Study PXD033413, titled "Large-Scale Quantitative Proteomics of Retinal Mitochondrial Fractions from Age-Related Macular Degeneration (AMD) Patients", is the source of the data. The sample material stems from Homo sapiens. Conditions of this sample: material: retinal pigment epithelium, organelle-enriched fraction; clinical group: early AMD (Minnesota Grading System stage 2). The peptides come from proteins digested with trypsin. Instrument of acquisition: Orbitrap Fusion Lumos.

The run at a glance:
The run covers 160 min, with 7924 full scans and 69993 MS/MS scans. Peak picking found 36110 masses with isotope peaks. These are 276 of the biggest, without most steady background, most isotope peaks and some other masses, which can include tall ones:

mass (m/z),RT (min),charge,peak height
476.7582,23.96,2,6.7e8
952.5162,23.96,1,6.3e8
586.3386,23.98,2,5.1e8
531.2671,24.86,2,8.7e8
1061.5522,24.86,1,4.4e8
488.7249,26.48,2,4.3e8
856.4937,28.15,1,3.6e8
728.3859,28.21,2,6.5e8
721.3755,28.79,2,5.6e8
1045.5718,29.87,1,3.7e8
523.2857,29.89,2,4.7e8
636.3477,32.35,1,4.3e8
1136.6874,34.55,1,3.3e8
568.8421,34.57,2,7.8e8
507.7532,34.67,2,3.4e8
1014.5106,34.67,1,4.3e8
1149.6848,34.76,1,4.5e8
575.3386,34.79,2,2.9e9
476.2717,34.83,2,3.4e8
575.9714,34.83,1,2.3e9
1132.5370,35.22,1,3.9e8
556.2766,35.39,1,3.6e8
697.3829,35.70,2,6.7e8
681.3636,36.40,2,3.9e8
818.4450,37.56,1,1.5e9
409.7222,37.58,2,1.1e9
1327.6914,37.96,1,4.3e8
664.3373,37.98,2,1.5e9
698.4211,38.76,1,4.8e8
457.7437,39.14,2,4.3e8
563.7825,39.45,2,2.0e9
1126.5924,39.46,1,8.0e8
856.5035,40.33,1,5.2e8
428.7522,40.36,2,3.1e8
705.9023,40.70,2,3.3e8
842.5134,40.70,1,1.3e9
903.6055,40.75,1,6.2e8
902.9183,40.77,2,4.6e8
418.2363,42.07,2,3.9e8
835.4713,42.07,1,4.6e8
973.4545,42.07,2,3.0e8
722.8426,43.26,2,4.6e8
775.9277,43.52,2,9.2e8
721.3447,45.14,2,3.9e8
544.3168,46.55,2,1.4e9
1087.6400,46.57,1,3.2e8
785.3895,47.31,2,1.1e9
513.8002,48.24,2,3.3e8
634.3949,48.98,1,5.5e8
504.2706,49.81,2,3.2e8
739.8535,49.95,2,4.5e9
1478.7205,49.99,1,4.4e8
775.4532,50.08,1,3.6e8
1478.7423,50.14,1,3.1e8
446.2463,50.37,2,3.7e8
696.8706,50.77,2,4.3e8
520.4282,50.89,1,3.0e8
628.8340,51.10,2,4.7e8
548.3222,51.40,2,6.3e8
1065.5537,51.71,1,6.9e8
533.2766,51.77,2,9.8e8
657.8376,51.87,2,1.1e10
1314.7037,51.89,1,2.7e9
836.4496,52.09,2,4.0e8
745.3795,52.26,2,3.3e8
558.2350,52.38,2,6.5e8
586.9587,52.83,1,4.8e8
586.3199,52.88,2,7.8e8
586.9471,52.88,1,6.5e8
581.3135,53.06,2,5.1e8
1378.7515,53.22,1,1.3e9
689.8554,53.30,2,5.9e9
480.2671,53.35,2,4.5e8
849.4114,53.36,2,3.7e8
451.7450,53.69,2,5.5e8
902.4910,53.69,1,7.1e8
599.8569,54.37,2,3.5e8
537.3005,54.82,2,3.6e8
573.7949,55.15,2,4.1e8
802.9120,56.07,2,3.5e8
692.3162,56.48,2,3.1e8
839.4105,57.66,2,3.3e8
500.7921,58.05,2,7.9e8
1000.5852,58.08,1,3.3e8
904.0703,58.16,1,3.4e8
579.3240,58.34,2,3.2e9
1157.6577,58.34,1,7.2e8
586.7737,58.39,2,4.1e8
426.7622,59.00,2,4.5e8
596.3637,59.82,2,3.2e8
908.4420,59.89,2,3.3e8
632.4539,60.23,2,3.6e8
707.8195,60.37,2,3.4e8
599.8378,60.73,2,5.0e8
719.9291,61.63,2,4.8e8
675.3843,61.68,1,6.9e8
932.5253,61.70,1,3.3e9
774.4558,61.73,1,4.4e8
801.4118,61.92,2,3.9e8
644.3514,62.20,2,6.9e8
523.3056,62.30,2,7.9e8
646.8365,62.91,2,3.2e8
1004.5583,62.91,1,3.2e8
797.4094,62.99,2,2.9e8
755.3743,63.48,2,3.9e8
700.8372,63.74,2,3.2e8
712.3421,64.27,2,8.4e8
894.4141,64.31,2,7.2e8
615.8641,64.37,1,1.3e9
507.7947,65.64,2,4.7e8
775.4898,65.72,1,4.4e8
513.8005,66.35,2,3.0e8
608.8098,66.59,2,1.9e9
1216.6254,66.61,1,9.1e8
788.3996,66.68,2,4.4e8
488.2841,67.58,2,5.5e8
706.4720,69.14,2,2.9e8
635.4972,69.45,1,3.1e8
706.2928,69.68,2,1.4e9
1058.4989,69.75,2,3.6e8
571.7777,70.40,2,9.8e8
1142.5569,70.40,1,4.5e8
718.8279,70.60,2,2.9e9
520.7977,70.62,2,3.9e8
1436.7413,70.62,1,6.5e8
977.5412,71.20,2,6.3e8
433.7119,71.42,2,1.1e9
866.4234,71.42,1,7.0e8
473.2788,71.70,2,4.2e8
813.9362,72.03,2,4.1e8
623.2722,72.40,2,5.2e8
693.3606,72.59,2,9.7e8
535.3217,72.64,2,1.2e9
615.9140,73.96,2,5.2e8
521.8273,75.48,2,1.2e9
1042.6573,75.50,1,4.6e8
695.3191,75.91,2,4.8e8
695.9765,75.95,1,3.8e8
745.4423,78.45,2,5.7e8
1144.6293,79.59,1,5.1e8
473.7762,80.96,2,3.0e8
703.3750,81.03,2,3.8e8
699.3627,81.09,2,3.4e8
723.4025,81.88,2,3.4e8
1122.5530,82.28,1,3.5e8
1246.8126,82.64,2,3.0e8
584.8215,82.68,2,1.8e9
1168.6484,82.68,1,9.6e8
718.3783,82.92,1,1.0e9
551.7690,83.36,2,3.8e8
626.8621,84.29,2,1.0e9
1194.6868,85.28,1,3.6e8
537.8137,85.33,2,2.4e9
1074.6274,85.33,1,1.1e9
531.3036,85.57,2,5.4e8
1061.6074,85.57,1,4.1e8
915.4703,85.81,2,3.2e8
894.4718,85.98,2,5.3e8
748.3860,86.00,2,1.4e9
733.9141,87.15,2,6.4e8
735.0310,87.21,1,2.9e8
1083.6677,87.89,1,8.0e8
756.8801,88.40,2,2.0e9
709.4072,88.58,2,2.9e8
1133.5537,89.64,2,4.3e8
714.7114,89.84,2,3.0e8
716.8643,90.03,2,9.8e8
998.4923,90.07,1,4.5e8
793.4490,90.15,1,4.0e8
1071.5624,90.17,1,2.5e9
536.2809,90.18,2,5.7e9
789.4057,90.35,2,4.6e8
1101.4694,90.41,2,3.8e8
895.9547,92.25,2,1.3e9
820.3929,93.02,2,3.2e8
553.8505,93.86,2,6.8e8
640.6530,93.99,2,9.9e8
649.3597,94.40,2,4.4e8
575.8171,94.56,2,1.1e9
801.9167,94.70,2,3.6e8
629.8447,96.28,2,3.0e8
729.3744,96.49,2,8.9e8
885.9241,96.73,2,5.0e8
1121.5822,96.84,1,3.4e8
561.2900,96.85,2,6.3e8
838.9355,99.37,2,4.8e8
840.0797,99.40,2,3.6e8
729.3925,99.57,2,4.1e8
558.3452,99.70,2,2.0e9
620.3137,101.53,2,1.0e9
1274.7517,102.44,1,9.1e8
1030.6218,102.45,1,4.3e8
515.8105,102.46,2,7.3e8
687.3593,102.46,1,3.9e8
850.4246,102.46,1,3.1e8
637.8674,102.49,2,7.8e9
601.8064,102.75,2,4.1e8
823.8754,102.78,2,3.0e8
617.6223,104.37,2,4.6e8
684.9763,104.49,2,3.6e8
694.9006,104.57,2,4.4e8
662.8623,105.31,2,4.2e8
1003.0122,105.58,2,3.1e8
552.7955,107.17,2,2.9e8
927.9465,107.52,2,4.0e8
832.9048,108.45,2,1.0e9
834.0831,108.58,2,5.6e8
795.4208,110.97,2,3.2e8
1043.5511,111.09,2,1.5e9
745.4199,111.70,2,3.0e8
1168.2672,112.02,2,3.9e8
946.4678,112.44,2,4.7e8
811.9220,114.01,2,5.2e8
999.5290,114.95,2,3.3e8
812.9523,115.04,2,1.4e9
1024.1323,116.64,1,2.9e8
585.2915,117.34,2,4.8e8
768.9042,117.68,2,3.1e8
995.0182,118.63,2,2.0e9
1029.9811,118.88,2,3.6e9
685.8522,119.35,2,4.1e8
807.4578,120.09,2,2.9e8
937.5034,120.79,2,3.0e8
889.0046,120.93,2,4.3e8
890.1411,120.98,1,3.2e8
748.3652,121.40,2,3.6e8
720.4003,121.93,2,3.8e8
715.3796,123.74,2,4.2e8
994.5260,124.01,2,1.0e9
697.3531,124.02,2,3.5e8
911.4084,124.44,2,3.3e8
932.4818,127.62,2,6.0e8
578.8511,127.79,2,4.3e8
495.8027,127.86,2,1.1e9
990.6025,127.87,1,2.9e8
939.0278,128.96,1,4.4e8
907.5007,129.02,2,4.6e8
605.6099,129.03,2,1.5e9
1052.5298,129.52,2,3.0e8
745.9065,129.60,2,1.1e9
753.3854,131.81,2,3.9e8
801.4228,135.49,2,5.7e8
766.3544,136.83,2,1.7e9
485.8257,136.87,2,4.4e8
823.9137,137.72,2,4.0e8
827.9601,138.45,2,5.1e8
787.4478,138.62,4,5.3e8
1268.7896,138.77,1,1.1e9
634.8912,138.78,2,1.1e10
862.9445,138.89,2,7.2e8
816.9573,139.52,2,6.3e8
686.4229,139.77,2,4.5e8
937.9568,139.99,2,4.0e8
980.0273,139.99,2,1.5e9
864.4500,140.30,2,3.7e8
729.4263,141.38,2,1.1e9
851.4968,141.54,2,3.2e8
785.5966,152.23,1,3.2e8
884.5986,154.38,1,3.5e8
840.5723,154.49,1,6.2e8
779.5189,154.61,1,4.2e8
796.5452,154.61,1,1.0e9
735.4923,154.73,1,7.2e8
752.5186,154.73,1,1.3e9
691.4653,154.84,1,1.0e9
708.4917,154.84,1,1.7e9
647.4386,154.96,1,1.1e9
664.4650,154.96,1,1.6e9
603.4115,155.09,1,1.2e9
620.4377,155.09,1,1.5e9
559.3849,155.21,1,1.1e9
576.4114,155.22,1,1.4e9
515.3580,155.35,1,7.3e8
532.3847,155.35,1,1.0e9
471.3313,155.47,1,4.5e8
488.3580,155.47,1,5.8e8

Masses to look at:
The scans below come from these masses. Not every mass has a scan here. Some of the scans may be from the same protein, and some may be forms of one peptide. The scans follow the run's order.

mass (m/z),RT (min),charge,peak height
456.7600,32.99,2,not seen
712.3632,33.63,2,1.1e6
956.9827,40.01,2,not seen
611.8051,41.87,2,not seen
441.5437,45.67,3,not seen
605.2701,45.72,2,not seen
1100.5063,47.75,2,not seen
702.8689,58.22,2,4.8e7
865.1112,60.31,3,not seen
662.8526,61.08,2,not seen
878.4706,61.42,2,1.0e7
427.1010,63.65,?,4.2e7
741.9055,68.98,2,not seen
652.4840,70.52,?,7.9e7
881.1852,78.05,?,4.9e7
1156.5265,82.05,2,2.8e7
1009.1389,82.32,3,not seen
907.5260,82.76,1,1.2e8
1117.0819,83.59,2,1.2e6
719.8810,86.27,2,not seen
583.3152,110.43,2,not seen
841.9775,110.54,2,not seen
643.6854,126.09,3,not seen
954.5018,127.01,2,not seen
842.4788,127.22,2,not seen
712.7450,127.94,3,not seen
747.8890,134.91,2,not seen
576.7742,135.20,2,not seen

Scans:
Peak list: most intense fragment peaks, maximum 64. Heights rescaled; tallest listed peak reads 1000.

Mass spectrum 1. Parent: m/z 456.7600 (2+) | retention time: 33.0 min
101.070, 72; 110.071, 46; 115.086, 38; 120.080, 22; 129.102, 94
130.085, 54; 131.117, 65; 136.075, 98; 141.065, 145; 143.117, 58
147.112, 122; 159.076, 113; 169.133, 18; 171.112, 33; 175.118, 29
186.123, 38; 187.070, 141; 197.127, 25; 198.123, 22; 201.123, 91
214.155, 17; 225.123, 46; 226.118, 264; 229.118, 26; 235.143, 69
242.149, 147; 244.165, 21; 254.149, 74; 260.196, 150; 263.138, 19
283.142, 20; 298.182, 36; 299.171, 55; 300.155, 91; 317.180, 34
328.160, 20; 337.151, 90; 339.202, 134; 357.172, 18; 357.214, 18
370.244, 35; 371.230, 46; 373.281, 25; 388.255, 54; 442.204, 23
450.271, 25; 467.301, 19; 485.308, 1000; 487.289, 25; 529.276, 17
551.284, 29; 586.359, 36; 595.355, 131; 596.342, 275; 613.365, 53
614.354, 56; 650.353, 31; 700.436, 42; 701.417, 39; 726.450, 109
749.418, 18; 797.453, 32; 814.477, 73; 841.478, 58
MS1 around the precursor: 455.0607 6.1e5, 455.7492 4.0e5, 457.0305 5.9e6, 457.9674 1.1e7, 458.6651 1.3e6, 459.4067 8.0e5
Interpreted peaks:
147.112	y1 +K
260.196	y2 +L
388.255	y3 +Q
485.308	y4 +P
613.365	y5 +Q
726.450	y6 +L
841.478	y7 +D
187.070	b2 +AD
300.155	b3 +L
129.102	y1-H2O
130.085	y1-NH3
370.244	y3-H2O
371.230	y3-NH3
596.342	y5-NH3
159.076	a2
198.123	int(QP-CO)
201.123	int(DL-CO)
214.155	int(LQ-CO)
226.118	int(QP)
229.118	int(DL)
242.149	int(LQ)
339.202	int(LQP)
101.070	Q immonium
Leading candidate: ADLQPQLK
Estimated confidence: 99%
Protein: Cytochrome b-c1 complex subunit 2, mitochondrial (UQCRC2, P22695)

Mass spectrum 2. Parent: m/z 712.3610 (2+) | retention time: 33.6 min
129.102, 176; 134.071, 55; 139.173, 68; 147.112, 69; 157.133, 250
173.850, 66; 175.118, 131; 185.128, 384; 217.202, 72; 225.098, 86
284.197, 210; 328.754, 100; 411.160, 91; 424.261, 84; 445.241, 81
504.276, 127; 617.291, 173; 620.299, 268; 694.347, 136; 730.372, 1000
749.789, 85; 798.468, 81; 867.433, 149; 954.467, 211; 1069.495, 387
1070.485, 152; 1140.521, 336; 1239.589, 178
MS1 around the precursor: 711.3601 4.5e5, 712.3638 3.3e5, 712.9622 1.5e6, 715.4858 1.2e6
Interpreted peaks:
504.276	y4
730.372	y6 +PE
867.433	y7 +H
954.467	y8 +S
1069.495	y9 +D
1140.521	y10 +A
1239.589	y11 +V
620.299	y11++
185.128	b2 +AL
284.197	b3 +V
694.347	b7
157.133	a2
225.098	int(SH)
411.160	int(ADSH)
Leading candidate: ALVADSHPESERI
Estimated confidence: 99%
Protein: Spectrin beta chain, non-erythrocytic 1 (SPTBN1, Q01082)

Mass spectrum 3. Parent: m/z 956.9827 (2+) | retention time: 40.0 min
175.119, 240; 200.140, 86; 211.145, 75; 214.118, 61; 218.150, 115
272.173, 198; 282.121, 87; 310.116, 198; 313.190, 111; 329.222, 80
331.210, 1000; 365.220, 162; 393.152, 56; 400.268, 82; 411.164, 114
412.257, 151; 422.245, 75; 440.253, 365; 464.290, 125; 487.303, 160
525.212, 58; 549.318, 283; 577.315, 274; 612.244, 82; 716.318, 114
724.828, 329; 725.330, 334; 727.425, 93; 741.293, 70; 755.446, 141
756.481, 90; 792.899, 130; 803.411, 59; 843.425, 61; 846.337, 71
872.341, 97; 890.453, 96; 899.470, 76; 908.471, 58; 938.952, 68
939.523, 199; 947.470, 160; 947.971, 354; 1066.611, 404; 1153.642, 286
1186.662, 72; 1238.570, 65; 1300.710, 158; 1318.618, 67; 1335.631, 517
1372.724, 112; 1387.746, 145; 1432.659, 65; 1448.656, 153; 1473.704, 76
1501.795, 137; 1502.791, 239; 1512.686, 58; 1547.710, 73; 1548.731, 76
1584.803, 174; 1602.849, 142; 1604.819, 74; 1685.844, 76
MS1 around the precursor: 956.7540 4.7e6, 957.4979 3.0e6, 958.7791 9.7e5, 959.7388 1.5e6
Interpreted peaks:
175.119	y1 +R
487.303	y4 +PSK
756.481	y7 +GVI
1186.662	y11
1372.724	y13 +GE
1584.803	y15 +PD
792.899	y15++
1685.844	y16 +T
843.425	y16++
200.140	a2
947.971	prec-H2O++
Leading candidate: QVTPDGESDEVGVIPSKR
Estimated confidence: 90%
Protein: Disks large homolog 1 (DLG1, Q12959)

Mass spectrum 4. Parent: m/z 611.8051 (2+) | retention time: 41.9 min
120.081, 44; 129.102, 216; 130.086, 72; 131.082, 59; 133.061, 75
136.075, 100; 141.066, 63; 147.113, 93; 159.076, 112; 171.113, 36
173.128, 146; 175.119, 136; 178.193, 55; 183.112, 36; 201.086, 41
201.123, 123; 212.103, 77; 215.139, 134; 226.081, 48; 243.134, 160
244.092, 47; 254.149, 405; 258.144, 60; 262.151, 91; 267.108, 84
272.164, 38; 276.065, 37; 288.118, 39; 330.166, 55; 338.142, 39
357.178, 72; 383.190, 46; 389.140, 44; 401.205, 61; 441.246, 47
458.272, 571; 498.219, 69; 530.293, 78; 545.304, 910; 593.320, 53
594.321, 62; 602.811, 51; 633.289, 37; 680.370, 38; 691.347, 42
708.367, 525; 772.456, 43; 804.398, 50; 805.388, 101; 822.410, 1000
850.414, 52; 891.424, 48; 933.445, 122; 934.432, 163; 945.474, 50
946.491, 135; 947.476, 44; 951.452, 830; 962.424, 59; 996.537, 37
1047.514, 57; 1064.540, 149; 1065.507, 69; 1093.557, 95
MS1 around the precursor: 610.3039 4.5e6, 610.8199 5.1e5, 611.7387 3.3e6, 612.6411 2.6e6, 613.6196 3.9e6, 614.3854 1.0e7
Interpreted peaks:
175.119	y1 +R
262.151	y2 +S
458.272	y4 +PV
545.304	y5 +S
708.367	y6 +Y
822.410	y7 +N
951.452	y8 +E
1064.540	y9 +L
159.076	b2 +AS
401.205	b4 +LE
441.246	y4-NH3
691.347	y6-NH3
804.398	y7-H2O
805.388	y7-NH3
933.445	y8-H2O
934.432	y8-NH3
1047.514	y9-NH3
141.066	b2-H2O
254.149	b3-H2O
383.190	b4-H2O
498.219	b5-NH3
131.082	a2
173.128	int(SL-CO)
183.112	int(SL-H2O)
201.123	int(SL)
215.139	int(LE-CO)
226.081	int(EN-H2O)
243.134	int(LE)
244.092	int(EN)
330.166	int(SLE)
357.178	int(LEN)
136.075	Y immonium
Leading candidate: ASLENYSPVSR
Estimated confidence: 99%
Protein: Cytochrome b-c1 complex subunit 2, mitochondrial (UQCRC2, P22695)

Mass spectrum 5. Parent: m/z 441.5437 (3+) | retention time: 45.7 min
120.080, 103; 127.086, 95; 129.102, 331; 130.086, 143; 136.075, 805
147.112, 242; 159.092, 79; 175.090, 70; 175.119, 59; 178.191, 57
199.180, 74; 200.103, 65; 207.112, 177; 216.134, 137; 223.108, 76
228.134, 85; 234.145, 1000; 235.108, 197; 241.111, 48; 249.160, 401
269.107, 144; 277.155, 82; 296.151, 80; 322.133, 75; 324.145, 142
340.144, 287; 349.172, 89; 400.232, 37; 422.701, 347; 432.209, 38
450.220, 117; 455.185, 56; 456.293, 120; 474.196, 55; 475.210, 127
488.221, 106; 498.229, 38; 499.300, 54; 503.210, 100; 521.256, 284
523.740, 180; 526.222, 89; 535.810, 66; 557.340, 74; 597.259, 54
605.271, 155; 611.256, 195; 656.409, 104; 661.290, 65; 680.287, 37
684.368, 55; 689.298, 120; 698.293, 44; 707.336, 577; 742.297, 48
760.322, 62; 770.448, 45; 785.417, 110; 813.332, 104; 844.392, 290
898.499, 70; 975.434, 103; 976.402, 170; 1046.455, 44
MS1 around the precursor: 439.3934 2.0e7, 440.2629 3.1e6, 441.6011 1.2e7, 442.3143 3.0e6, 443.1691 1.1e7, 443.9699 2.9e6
Interpreted peaks:
147.112	y1 +K
234.145	y2 +S
349.172	y3 +D
175.090	y3++
450.220	y4 +T
521.256	y5 +A
707.336	y6 +W
844.392	y7 +H
422.701	y7++
975.434	y8 +M
488.221	y8++
523.740	y9++ +A
605.271	y10++ +Y
277.155	b2 +IY
129.102	y1-H2O
130.086	y1-NH3
216.134	y2-H2O
432.209	y4-H2O
249.160	a2
207.112	int(YA-CO)
235.108	int(YA)
241.111	int(MH-CO)
269.107	int(MH)
296.151	int(HW-CO)
324.145	int(HW)
340.144	int(AMH)
455.185	int(MHW)
474.196	int(WATD)
503.210	int(YAMH)
526.222	int(AMHW)
136.075	Y immonium
159.092	W immonium
Leading candidate: IYAMHWATDSK
Estimated confidence: 99%
Protein: Guanine nucleotide-binding protein G(I)/G(S)/G(T) subunit beta-3 (GNB3, P16520)
Apparently also in the isolation window: LNVTPLAR [z=2] - y1 175.119, b2 228.134, y4 456.293, y5 557.340, y6 656.409, y7 770.448

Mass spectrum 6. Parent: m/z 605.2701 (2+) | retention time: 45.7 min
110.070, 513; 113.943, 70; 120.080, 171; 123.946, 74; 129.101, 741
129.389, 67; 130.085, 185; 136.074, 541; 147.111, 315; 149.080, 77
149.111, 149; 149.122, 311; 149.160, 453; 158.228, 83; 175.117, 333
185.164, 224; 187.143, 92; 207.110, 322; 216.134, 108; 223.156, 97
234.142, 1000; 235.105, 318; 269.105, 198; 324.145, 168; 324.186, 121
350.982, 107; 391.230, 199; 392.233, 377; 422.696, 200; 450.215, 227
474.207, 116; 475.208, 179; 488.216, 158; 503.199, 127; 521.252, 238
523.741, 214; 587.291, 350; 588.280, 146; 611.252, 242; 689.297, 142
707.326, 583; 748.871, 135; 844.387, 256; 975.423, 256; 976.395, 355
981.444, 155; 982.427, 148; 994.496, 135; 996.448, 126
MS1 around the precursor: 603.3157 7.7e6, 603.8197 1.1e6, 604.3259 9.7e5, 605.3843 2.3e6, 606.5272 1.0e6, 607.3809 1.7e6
Compared with scan 5, the neutral mass is about 113.08 Da lighter. The peaks in common include that scan's y4, y5, y6, y7, y7++, y8, y8++ and y9++.
Interpreted peaks:
147.111	y1 +K
234.142	y2 +S
450.215	y4 +TD
521.252	y5 +A
707.326	y6 +W
844.387	y7 +H
422.696	y7++
975.423	y8 +M
488.216	y8++
523.741	y9++ +A
235.105	b2 +YA
503.199	b4 +MH
976.395	b8
129.101	y1-H2O
130.085	y1-NH3
216.134	y2-H2O
207.110	a2
475.208	a4
269.105	int(MH)
324.145	int(HW)
110.070	H immonium
136.074	Y immonium
Leading candidate: YAMHWATDSK
Estimated confidence: 99%
Protein: Guanine nucleotide-binding protein G(I)/G(S)/G(T) subunit beta-3 (GNB3, P16520)

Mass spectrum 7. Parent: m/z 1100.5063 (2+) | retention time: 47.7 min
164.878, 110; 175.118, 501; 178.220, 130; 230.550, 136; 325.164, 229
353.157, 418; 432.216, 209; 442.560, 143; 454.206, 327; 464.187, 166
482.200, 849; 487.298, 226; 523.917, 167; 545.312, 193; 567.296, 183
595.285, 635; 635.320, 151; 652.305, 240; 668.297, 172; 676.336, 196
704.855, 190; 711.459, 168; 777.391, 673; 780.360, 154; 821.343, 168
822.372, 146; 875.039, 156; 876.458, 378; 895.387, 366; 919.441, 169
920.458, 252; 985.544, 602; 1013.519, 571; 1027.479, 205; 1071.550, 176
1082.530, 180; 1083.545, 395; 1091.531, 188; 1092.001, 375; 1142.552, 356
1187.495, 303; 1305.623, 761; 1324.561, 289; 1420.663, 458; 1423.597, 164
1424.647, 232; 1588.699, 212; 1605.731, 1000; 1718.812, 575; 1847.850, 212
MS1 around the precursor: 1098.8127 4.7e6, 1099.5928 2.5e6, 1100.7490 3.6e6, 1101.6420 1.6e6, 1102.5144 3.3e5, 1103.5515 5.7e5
Interpreted peaks:
175.118	y1 +R
432.216	y3 +QE
545.312	y4 +L
676.336	y5 +M
777.391	y6 +T
876.458	y7 +V
1013.519	y8 +H
1142.552	y9 +E
1305.623	y10 +Y
1420.663	y11 +D
1605.731	y13 +GQ
1718.812	y14 +L
1847.850	y15 +E
353.157	b4
482.200	b5 +E
595.285	b6 +L
652.305	b7 +G
780.360	b8 +Q
895.387	b9 +D
1187.495	b11 +YE
1324.561	b12 +H
1588.699	y13-NH3
1027.479	y17-H2O++
464.187	b5-H2O
325.164	a4
454.206	a5
1092.001	prec-NH3++
Leading candidate: AGSHELGQDYEHVTMLQER
Estimated confidence: 99%
Protein: Spectrin beta chain, non-erythrocytic 1 (SPTBN1, Q01082)

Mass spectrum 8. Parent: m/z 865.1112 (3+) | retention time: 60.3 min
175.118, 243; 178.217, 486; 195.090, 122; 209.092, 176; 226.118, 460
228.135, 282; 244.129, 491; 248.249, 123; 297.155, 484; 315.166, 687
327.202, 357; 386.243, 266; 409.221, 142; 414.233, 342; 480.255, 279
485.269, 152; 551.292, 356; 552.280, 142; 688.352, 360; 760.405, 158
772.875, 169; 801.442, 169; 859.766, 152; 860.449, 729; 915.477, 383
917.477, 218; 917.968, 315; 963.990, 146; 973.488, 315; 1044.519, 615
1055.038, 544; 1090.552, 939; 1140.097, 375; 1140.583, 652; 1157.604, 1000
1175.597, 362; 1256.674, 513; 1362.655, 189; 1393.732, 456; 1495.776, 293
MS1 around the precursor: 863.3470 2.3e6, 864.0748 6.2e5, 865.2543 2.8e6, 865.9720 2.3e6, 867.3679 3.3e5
Interpreted peaks:
175.118	y1 +R
409.221	y3 +AY
480.255	y4 +A
551.292	y5 +A
688.352	y6 +H
801.442	y7 +L
915.477	y8 +N
1044.519	y9 +E
1157.604	y10 +I
1256.674	y11 +V
1393.732	y12 +H
860.449	y15++ +PQT
917.477	y16++ +N
1055.038	y18++ +FQ
1090.552	y19++ +A
1140.097	y20++ +V
1175.597	y21++ +A
244.129	b2 +DK
315.166	b3 +A
414.233	b4 +V
485.269	b5 +A
760.405	b7 +FQ
1140.583	y10-NH3
226.118	b2-H2O
297.155	b3-H2O
228.135	int(NL)
Leading candidate: DKAVAFQNPQTHVIENLHAAAYR
Estimated confidence: 99%
Protein: Cytochrome b-c1 complex subunit 2, mitochondrial (UQCRC2, P22695)

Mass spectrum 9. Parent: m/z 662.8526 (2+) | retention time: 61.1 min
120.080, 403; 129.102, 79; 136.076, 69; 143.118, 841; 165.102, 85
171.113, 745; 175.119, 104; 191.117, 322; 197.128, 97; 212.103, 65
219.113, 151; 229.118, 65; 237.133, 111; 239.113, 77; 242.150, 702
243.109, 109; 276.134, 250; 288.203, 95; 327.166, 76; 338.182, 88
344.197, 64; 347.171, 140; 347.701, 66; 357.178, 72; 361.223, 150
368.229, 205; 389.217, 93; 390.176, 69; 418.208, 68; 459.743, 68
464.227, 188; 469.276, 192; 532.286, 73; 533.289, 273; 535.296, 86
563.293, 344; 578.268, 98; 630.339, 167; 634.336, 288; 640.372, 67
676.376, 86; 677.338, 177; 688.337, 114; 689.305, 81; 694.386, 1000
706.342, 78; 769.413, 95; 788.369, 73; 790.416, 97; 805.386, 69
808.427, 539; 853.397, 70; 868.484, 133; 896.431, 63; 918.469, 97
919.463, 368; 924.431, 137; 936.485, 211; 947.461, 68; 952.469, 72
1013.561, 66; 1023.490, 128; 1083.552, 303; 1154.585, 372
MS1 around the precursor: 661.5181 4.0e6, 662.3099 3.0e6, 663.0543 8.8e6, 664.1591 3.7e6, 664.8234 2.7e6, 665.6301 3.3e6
Interpreted peaks:
368.229	y3 +HVI
469.276	y4 +T
694.386	y6 +PQ
347.701	y6++
808.427	y7 +N
936.485	y8 +Q
1083.552	y9 +F
1154.585	y10 +A
171.113	b2 +AV
242.150	b3 +A
389.217	b4 +F
676.376	y6-H2O
790.416	y7-H2O
918.469	y8-H2O
919.463	y8-NH3
459.743	y8-H2O++
143.118	a2
361.223	a4
191.117	int(AF-CO)
212.103	int(NP)
219.113	int(AF)
237.133	int(HV)
239.113	int(TH)
243.109	int(QN)
276.134	int(FQ)
327.166	int(PQT)
338.182	int(THV)
347.171	int(AFQ)
390.176	int(FQN)
464.227	int(PQTH)
563.293	int(PQTHV)
120.080	F immonium
Leading candidate: AVAFQNPQTHVI
Estimated confidence: 99%
Protein: Cytochrome b-c1 complex subunit 2, mitochondrial (UQCRC2, P22695)

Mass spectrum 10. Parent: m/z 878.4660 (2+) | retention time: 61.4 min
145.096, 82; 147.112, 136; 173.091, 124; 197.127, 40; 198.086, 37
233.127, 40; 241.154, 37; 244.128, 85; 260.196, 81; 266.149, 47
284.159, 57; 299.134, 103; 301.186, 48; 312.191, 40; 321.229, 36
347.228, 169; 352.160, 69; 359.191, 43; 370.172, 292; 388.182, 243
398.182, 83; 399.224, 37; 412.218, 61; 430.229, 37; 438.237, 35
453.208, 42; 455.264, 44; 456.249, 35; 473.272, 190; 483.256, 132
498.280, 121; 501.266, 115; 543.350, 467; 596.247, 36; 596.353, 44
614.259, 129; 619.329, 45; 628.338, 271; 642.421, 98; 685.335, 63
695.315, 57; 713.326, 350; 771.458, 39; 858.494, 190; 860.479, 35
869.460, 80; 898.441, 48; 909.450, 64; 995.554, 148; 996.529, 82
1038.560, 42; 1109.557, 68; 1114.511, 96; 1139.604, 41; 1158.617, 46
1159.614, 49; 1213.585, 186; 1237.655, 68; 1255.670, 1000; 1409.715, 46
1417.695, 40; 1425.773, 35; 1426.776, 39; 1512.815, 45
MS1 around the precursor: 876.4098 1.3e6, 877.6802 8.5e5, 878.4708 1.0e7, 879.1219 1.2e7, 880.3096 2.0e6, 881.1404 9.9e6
Interpreted peaks:
147.112	y1 +K
260.196	y2 +L
347.228	y3 +S
543.350	y5 +PV
642.421	y6 +V
771.458	y7 +E
858.494	y8 +S
995.554	y9 +H
498.280	y9++
1158.617	y10 +Y
1255.670	y11 +P
628.338	y11++
1425.773	y13 +GI
1512.815	y14 +S
173.091	b2 +TA
244.128	b3 +A
388.182	b5 +SG
501.266	b6 +I
898.441	b9 +PYH
1114.511	b11 +SE
1213.585	b12 +V
1409.715	b14 +PV
1237.655	y11-H2O
619.329	y11-H2O++
370.172	b5-H2O
483.256	b6-H2O
145.096	a2
473.272	a6
869.460	prec-H2O++
197.127	int(VP)
266.149	int(PVS-H2O)
284.159	int(PVS)
398.182	int(PYH)
453.208	int(HSEV)
614.259	int(PYHSE)
713.326	int(PYHSEV)
1159.614	y10 isotope
1426.776	y13 isotope
Leading candidate: TAASGIPYHSEVPVSLK
Estimated confidence: 99%
Protein: Spectrin beta chain, non-erythrocytic 1 (SPTBN1, Q01082)

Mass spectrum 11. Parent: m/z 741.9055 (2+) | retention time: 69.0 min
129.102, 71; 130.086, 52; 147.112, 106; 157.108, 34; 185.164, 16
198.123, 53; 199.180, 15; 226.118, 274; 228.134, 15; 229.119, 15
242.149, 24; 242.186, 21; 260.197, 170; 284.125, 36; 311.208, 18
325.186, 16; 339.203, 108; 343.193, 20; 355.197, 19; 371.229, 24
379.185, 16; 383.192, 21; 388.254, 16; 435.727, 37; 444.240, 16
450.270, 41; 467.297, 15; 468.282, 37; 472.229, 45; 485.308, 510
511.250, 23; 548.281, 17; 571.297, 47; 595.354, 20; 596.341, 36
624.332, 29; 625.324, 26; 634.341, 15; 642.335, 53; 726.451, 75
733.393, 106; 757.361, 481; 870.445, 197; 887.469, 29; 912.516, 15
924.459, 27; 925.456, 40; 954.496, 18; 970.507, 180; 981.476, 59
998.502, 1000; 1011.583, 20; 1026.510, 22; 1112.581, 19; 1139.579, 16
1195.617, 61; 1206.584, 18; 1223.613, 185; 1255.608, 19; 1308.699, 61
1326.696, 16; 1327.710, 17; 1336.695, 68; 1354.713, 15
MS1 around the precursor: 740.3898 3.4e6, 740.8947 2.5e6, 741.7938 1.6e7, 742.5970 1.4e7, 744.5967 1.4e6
Against scan 1, the neutral mass is about 570.29 Da heavier. Recurring here: that scan's y1, y2, y3, y4 and y6. Moved by the same mass: that scan's b2 to 757.361 (b6 here), b3 to 870.445 (b7 here).
Interpreted peaks:
147.112	y1 +K
260.197	y2 +L
388.254	y3 +Q
485.308	y4 +P
726.451	y6 +LQ
912.516	y8 +AD
1011.583	y9 +V
1326.696	y11 +WE
472.229	b3 +RWE
571.297	b4 +V
642.335	b5 +A
757.361	b6 +D
379.185	b6++
870.445	b7 +L
435.727	b7++
998.502	b8 +Q
548.281	b9++ +P
1223.613	b10 +Q
1336.695	b11 +L
129.102	y1-H2O
130.086	y1-NH3
242.186	y2-H2O
371.229	y3-NH3
467.297	y4-H2O
468.282	y4-NH3
596.341	y5-NH3
1308.699	y11-H2O
981.476	b8-NH3
1206.584	b10-NH3
970.507	a8
1195.617	a10
733.393	prec-NH3++
198.123	int(QP-CO)
226.118	int(QP)
229.119	int(EV)
242.149	int(LQ)
339.203	int(LQP)
1327.710	y11 isotope
Leading candidate: RWEVADLQPQLK
Estimated confidence: 99%
Protein: Cytochrome b-c1 complex subunit 2, mitochondrial (UQCRC2, P22695)

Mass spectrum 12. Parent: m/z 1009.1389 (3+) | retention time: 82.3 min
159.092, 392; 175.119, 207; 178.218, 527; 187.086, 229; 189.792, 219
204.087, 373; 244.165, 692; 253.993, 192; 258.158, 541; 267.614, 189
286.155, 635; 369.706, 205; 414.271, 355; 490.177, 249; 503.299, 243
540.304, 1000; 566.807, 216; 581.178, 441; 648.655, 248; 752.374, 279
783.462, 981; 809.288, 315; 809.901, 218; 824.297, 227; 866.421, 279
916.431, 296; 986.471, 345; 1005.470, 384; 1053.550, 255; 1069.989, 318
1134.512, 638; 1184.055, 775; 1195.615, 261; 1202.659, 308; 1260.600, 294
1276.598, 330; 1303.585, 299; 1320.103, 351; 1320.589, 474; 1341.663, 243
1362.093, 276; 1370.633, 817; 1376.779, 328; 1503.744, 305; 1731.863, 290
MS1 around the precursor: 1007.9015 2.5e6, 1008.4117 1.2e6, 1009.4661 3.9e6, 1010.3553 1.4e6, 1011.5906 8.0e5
Interpreted peaks:
244.165	y2 +PK
503.299	y4 +MK
1202.659	y10
1503.744	y13 +ADD
752.374	y13++
809.901	y14++ +D
1731.863	y15 +L
866.421	y15++
1005.470	y17++ +YD
1069.989	y18++ +E
1134.512	y19++ +E
1184.055	y20++ +V
1276.598	y22++ +GQ
1320.103	y23++ +S
1370.633	y24++ +T
286.155	b2 +VW
258.158	a2
159.092	W immonium
Leading candidate: VWTSGQVEEYDLDADDIN[Deamidated]SRVEMKPK
Estimated confidence: 85%
Alternatives: none of these, probability 15%
Protein: Aquaporin-1 (AQP1, P29972)

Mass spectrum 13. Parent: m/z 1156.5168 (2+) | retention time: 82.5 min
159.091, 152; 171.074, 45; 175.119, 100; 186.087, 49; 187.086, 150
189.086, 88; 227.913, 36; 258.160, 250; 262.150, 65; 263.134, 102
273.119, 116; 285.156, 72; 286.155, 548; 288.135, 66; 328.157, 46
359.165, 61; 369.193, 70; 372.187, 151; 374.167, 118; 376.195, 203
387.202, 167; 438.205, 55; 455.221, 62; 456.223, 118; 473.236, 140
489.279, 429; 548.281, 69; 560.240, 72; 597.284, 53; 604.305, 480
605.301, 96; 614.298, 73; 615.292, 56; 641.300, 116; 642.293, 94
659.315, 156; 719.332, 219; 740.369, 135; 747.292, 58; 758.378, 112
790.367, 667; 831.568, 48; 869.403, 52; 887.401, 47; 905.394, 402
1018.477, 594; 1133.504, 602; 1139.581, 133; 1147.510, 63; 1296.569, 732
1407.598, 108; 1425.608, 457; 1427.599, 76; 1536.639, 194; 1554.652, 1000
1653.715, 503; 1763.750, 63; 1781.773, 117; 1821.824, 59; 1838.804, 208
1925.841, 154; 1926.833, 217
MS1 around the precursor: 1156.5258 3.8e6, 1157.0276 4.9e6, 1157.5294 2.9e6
Compared with scan 12, the neutral mass is about 713.38 Da lighter. Shared peaks include scan 12's b2. Shifted by that mass: that scan's y10 to 489.279 (y4 here), y13 to 790.367 (y7 here), y15 to 1018.477 (y9 here).
Interpreted peaks:
175.119	y1 +R
262.150	y2 +S
376.195	y3 +N
489.279	y4 +I
604.305	y5 +D
719.332	y6 +D
790.367	y7 +A
905.394	y8 +D
1018.477	y9 +L
1133.504	y10 +D
1296.569	y11 +Y
1425.608	y12 +E
1554.652	y13 +E
1653.715	y14 +V
1781.773	y15 +Q
1838.804	y16 +G
1925.841	y17 +S
286.155	b2 +VW
387.202	b3 +T
659.315	b6 +SGQ
758.378	b7 +V
359.165	y3-NH3
1407.598	y12-H2O
1536.639	y13-H2O
1763.750	y15-H2O
369.193	b3-H2O
456.223	b4-H2O
641.300	b6-H2O
642.293	b6-NH3
740.369	b7-H2O
258.160	a2
1147.510	prec-H2O++
171.074	int(TS-H2O)
186.087	int(GQ)
189.086	int(TS)
273.119	int(SGQ)
285.156	int(GQV)
288.135	int(WT)
372.187	int(SGQV)
374.167	int(TSGQ)
159.091	W immonium
1926.833	y17 isotope
Leading candidate: VWTSGQVEEYDLDADDINSR
Estimated confidence: 99%
Protein: Aquaporin-1 (AQP1, P29972)

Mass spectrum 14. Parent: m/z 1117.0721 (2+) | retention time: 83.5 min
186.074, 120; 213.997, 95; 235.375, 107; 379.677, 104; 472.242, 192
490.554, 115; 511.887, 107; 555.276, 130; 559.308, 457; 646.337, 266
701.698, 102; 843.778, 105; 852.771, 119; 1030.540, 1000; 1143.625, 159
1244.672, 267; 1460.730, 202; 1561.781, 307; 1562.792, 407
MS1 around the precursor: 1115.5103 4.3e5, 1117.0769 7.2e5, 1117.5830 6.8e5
Interpreted peaks:
559.308	y5
646.337	y6 +S
1030.540	y10
1143.625	y11 +L
1244.672	y12 +T
1460.730	y14 +SE
1561.781	y15 +T
472.242	b5
555.276	b6-H2O
1562.792	y15 isotope
Leading candidate: SLPSSTVTSETLPSSLSPSVEK
Estimated confidence: 90%
Protein: Disks large homolog 1 (DLG1, Q12959)

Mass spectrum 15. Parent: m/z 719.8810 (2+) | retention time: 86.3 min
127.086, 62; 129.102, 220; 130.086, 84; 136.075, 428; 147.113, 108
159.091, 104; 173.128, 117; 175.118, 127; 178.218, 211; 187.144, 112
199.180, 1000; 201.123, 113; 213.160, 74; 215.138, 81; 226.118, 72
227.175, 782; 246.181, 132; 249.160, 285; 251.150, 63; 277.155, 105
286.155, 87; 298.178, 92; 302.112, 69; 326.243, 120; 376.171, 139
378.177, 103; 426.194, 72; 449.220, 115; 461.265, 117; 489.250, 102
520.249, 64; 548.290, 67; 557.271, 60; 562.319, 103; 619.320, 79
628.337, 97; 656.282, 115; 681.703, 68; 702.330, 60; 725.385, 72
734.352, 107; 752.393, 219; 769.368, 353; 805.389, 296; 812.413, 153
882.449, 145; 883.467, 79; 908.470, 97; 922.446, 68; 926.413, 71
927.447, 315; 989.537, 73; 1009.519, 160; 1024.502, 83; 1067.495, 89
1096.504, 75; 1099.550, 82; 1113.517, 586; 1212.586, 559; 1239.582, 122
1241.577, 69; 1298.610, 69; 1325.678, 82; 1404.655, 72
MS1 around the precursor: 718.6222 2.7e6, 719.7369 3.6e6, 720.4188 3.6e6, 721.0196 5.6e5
Interpreted peaks:
246.181	y2 +KV
562.319	y5 +TTN
725.385	y6 +Y
812.413	y7 +S
927.447	y8 +D
1113.517	y9 +W
1212.586	y10 +V
1325.678	y11 +I
227.175	b2 +LI
326.243	b3 +V
199.180	a2
213.160	int(IV)
286.155	int(VW)
302.112	int(WD)
136.075	Y immonium
159.091	W immonium
Leading candidate: LIVWDSYTTNKV
Estimated confidence: 99%
Protein: Guanine nucleotide-binding protein G(I)/G(S)/G(T) subunit beta-3 (GNB3, P16520)

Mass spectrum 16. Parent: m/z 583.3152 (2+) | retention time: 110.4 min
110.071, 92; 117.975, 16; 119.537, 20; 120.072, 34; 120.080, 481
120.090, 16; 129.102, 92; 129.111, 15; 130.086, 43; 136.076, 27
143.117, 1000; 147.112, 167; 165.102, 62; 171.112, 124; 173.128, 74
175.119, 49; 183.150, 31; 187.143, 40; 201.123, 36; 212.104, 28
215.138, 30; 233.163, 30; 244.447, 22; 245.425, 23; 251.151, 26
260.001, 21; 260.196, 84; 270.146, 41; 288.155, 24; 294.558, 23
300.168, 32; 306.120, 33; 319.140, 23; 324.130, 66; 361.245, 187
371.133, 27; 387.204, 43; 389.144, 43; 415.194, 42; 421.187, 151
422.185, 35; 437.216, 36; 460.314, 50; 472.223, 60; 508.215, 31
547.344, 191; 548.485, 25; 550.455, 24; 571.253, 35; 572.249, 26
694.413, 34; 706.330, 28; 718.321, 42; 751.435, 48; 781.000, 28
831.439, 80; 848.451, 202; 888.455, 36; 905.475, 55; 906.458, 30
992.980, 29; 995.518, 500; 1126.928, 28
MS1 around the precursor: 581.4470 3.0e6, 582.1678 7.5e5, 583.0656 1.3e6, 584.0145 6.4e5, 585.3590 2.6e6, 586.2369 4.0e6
Interpreted peaks:
147.112	y1 +K
260.196	y2 +L
361.245	y3 +T
460.314	y4 +V
547.344	y5 +S
694.413	y6 +F
751.435	y7 +G
848.451	y8 +N[Ammonia-loss]
995.518	y9 +F
171.112	b2 +GI
415.194	b4 +FN[Ammonia-loss]
472.223	b5 +G
129.102	y1-H2O
130.086	y1-NH3
300.168	b3-H2O
143.117	a2
387.204	a4
173.128	int(VT-CO)
187.143	int(TL-CO)
201.123	int(VT)
215.138	int(TL)
270.146	int(SVT-H2O)
288.155	int(SVT)
389.144	int(N[Ammonia-loss]GFS)
120.080	F immonium
Leading candidate: GIFN[Ammonia-loss]GFSVTLK
Estimated confidence: 75%
Alternatives: none of these, probability 25%
Protein: Solute carrier family 25 member 3 (SLC25A3, Q00325), if the peptide is right

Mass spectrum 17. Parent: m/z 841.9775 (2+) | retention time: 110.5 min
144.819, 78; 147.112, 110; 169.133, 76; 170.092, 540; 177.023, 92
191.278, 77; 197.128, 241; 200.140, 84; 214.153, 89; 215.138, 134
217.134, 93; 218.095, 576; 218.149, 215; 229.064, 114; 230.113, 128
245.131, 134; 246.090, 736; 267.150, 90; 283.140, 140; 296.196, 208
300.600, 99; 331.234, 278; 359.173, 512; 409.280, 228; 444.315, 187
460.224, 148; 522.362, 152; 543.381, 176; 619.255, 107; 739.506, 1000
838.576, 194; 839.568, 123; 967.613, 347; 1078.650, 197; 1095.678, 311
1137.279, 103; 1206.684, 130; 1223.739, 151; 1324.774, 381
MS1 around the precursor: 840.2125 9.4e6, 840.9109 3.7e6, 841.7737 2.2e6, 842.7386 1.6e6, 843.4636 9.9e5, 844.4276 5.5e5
Interpreted peaks:
147.112	y1 +K
218.149	y2 +A
331.234	y3 +L
444.315	y4 +I
543.381	y5 +V
739.506	y7 +PV
838.576	y8 +V
967.613	y9 +E
1095.678	y10 +Q
1223.739	y11 +Q
1324.774	y12 +T
246.090	b2 +NM
359.173	b3 +L
460.224	b4 +T
200.140	y2-H2O
1078.650	y10-NH3
229.064	b2-NH3
218.095	a2
169.133	int(VP-CO)
197.128	int(VP)
215.138	int(LT)
230.113	int(TQ)
245.131	int(ML)
296.196	int(VPV)
409.280	int(PVVI)
522.362	int(PVVIL)
Leading candidate: NMLTQQEVPVVILAK
Estimated confidence: 99%
Protein: Leucine--tRNA ligase, mitochondrial (LARS2, Q15031)

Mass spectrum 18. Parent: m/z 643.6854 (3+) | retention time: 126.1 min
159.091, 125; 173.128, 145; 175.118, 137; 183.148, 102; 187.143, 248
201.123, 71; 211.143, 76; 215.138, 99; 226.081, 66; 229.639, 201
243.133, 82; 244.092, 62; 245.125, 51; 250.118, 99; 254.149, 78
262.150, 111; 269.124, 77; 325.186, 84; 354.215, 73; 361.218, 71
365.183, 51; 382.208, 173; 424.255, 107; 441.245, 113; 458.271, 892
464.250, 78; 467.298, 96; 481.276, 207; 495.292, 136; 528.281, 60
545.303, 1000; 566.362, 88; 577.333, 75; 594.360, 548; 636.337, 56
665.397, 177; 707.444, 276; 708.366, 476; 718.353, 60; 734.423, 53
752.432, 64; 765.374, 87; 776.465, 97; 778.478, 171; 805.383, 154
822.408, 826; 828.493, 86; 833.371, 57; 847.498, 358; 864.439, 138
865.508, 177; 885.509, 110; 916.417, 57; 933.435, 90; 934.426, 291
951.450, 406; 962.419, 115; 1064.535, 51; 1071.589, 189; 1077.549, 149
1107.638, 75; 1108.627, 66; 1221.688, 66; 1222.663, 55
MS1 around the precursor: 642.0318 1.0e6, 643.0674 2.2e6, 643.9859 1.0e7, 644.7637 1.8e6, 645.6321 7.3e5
Against scan 4, this peptide measures about 706.44 Da heavier. Recurring here: that scan's y1, y2, y4, y5, y6, y7, y8 and y9. Moved by the same mass: that scan's b2 to 865.508 (b9 here), b4 to 1107.638 (b11 here).
Interpreted peaks:
175.118	y1 +R
262.150	y2 +S
361.218	y3 +V
458.271	y4 +P
229.639	y4++
545.303	y5 +S
708.366	y6 +Y
822.408	y7 +N
951.450	y8 +E
1064.535	y9 +L
211.143	b2 +LP
325.186	b3 +N
382.208	b4 +G
495.292	b5 +L
594.360	b6 +V
707.444	b7 +I
778.478	b8 +A
865.508	b9 +S
1107.638	b11 +LE
1221.688	b12 +N
245.125	y2-NH3
441.245	y4-NH3
528.281	y5-NH3
805.383	y7-NH3
933.435	y8-H2O
934.426	y8-NH3
365.183	b4-NH3
577.333	b6-NH3
847.498	b9-H2O
183.148	a2
354.215	a4
467.298	a5
566.362	a6
173.128	int(SL-CO)
201.123	int(SL)
215.138	int(LE-CO)
226.081	int(EN-H2O)
243.133	int(LE)
244.092	int(EN)
269.124	int(PNG)
481.276	int(PNGLV)
Leading candidate: LPNGLVIASLENYSPVSR
Estimated confidence: 99%
Protein: Cytochrome b-c1 complex subunit 2, mitochondrial (UQCRC2, P22695)

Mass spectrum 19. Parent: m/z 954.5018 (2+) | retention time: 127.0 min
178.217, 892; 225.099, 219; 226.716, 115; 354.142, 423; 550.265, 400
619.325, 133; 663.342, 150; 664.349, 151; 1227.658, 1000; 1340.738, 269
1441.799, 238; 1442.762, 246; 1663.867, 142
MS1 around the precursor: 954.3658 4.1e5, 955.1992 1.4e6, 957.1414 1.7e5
Interpreted peaks:
1227.658	y11
1340.738	y12 +I
1441.799	y13 +T
225.099	b2 +SH
354.142	b3 +E
550.265	b5-H2O
663.342	b6-H2O
Leading candidate: SHELTIPNDLIGC[Carbamidomethyl]IIGR
Estimated confidence: 90%
Protein: Poly(rC)-binding protein 2 (PCBP2, Q15366)

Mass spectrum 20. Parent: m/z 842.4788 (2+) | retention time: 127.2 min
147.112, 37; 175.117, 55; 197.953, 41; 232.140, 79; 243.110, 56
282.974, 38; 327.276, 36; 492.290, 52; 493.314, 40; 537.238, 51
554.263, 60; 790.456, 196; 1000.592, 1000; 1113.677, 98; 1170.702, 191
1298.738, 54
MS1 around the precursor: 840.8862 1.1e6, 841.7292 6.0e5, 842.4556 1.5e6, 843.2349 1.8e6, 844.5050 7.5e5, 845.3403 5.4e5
Interpreted peaks:
175.117	y1 +R
232.140	y2 +G
492.290	y4 +FI
790.456	y7 +GLQ
1000.592	y9 +PI
1113.677	y10 +L
1170.702	y11 +G
1298.738	y12 +Q
554.263	b6-NH3
243.110	int(NQ)
Leading candidate: ALSNQGLPIGLQFIGR
Estimated confidence: 99%
Protein: Glutamyl-tRNA(Gln) amidotransferase subunit A, mitochondrial (QRSL1, Q9H0R6)

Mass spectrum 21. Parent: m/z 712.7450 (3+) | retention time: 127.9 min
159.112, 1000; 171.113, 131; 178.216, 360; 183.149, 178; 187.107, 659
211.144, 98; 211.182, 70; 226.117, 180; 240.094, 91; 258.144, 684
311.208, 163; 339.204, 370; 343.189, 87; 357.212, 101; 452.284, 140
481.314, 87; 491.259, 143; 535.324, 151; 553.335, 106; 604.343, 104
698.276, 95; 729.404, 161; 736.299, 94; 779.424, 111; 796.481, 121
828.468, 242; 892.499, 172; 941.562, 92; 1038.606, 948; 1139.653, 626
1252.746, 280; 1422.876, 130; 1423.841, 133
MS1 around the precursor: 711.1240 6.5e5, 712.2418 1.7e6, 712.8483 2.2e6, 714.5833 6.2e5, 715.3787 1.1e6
Interpreted peaks:
159.112	y3++ +LGK
828.468	y7
339.204	b3 +QLP
452.284	b4 +I
187.107	y2-NH3
311.208	a3
Leading candidate: QLPILAVKC[Carbamidomethyl]TLADIWPLGK
Estimated confidence: 60%
Alternatives: none of these, probability 40%
Protein: Tudor domain-containing protein 6 (TDRD6, O60522), if the peptide is right

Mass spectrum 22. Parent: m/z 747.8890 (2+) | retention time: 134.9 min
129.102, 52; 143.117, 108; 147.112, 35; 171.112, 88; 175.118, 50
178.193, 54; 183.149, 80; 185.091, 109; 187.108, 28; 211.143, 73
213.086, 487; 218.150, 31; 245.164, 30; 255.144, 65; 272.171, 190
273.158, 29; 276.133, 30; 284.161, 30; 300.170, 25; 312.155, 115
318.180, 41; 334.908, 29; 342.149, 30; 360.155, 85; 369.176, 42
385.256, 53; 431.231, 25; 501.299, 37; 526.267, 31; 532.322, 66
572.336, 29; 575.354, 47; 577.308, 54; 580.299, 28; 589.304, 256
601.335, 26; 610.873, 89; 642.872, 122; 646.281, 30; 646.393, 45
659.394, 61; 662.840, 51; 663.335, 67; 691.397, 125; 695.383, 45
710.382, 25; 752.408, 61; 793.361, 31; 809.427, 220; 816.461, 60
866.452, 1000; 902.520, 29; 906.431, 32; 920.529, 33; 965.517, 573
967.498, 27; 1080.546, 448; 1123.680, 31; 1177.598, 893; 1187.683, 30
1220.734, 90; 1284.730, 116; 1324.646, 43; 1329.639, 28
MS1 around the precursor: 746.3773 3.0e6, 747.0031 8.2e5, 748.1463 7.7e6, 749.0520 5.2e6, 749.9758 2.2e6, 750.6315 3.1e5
Interpreted peaks:
175.118	y1 +R
272.171	y2 +P
385.256	y3 +L
532.322	y4 +F
695.383	y5 +Y
752.408	y6 +G
809.427	y7 +G
866.452	y8 +G
965.517	y9 +V
1080.546	y10 +D
1177.598	y11 +P
589.304	y11++
662.840	y12++ +F
171.112	b2 +GL
318.180	b3 +F
255.144	y2-NH3
580.299	y11-H2O++
300.170	b3-H2O
143.117	a2
183.149	int(LP-CO)
185.091	int(PD-CO)
211.143	int(LP)
213.086	int(PD)
312.155	int(PDV)
360.155	int(FPD)
369.176	int(PDVG)
Leading candidate: GLFPDVGGGYFLPR
Estimated confidence: 99%
Protein: 3-hydroxyisobutyryl-CoA hydrolase, mitochondrial (HIBCH, Q6NVY1)

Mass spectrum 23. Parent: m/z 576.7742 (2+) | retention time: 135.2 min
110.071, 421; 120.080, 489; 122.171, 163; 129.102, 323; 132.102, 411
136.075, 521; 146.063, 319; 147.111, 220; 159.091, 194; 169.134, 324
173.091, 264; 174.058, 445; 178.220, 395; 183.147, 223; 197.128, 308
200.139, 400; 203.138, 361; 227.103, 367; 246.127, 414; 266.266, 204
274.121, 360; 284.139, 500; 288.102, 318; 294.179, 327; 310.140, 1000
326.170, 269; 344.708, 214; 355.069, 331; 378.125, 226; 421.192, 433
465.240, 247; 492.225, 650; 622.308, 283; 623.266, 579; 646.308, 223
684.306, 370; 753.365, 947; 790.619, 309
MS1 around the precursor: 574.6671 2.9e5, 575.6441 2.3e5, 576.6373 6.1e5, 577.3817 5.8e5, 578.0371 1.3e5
Interpreted peaks:
132.102	y1 +I
203.138	y2 +A
274.121	b2 +C[Carbamidomethyl]L
421.192	b3 +F
492.225	b4 +A
623.266	b5 +M
246.127	a2
120.080	F immonium
Leading candidate: C[Carbamidomethyl]LFAMPETAI
Estimated confidence: 99%
Protein: 3-hydroxyisobutyryl-CoA hydrolase, mitochondrial (HIBCH, Q6NVY1)

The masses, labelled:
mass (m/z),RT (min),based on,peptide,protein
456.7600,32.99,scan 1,ADLQPQLK,UQCRC2
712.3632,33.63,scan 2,ALVADSHPESERI,SPTBN1
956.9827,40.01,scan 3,QVTPDGESDEVGVIPSKR,DLG1
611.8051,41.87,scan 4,ASLENYSPVSR,UQCRC2
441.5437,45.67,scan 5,IYAMHWATDSK,GNB3
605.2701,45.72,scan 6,YAMHWATDSK,GNB3
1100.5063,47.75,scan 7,AGSHELGQDYEHVTMLQER,SPTBN1
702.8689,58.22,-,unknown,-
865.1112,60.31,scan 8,DKAVAFQNPQTHVIENLHAAAYR,UQCRC2
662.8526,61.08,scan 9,AVAFQNPQTHVI,UQCRC2
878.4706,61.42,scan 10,TAASGIPYHSEVPVSLK,SPTBN1
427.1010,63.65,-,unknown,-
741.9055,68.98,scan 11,RWEVADLQPQLK,UQCRC2
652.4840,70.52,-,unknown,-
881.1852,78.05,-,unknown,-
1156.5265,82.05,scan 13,VWTSGQVEEYDLDADDINSR,AQP1
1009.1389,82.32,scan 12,VWTSGQVEEYDLDADDIN[Deamidated]SRVEMKPK,AQP1
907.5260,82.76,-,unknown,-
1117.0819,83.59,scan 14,SLPSSTVTSETLPSSLSPSVEK,DLG1
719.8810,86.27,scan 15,LIVWDSYTTNKV,GNB3
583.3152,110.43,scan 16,GIFN[Ammonia-loss]GFSVTLK (uncertain),"SLC25A3, if the peptide is right"
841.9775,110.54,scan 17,NMLTQQEVPVVILAK,LARS2
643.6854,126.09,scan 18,LPNGLVIASLENYSPVSR,UQCRC2
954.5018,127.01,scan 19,SHELTIPNDLIGC[Carbamidomethyl]IIGR,PCBP2
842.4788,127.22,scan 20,ALSNQGLPIGLQFIGR,QRSL1
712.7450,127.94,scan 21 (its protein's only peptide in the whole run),QLPILAVKC[Carbamidomethyl]TLADIWPLGK (uncertain),"TDRD6, if the peptide is right (rests on one peptide)"
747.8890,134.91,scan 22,GLFPDVGGGYFLPR,HIBCH
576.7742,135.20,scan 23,C[Carbamidomethyl]LFAMPETAI,HIBCH

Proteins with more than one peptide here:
- Scans 1, 4, 8, 9, 11 and 18: 6 peptides of Cytochrome b-c1 complex subunit 2, mitochondrial (UQCRC2, P22695). These scans cover residues 43-60, 148-159 and 161-183 of its 453 residues.
- Scans 2, 7 and 10: 3 peptides of Spectrin beta chain, non-erythrocytic 1 (SPTBN1, Q01082). These scans cover residues 1657-1669, 1721-1739 and 2242-2258 of its 2364 residues.
- Scans 3 and 14: 2 peptides of Disks large homolog 1 (DLG1, Q12959). These scans cover residues 86-107 and 628-645 of its 904 residues.
- Scans 5, 6 and 15: 3 peptides of Guanine nucleotide-binding protein G(I)/G(S)/G(T) subunit beta-3 (GNB3, P16520). These scans cover residues 58-68 and 79-90 of its 340 residues.
- Scans 12 and 13: 2 peptides of Aquaporin-1 (AQP1, P29972). These scans cover residues 244-269 of its 269 residues.
- Scans 22 and 23: 2 peptides of 3-hydroxyisobutyryl-CoA hydrolase, mitochondrial (HIBCH, Q6NVY1). These scans cover residues 163-186 of its 386 residues.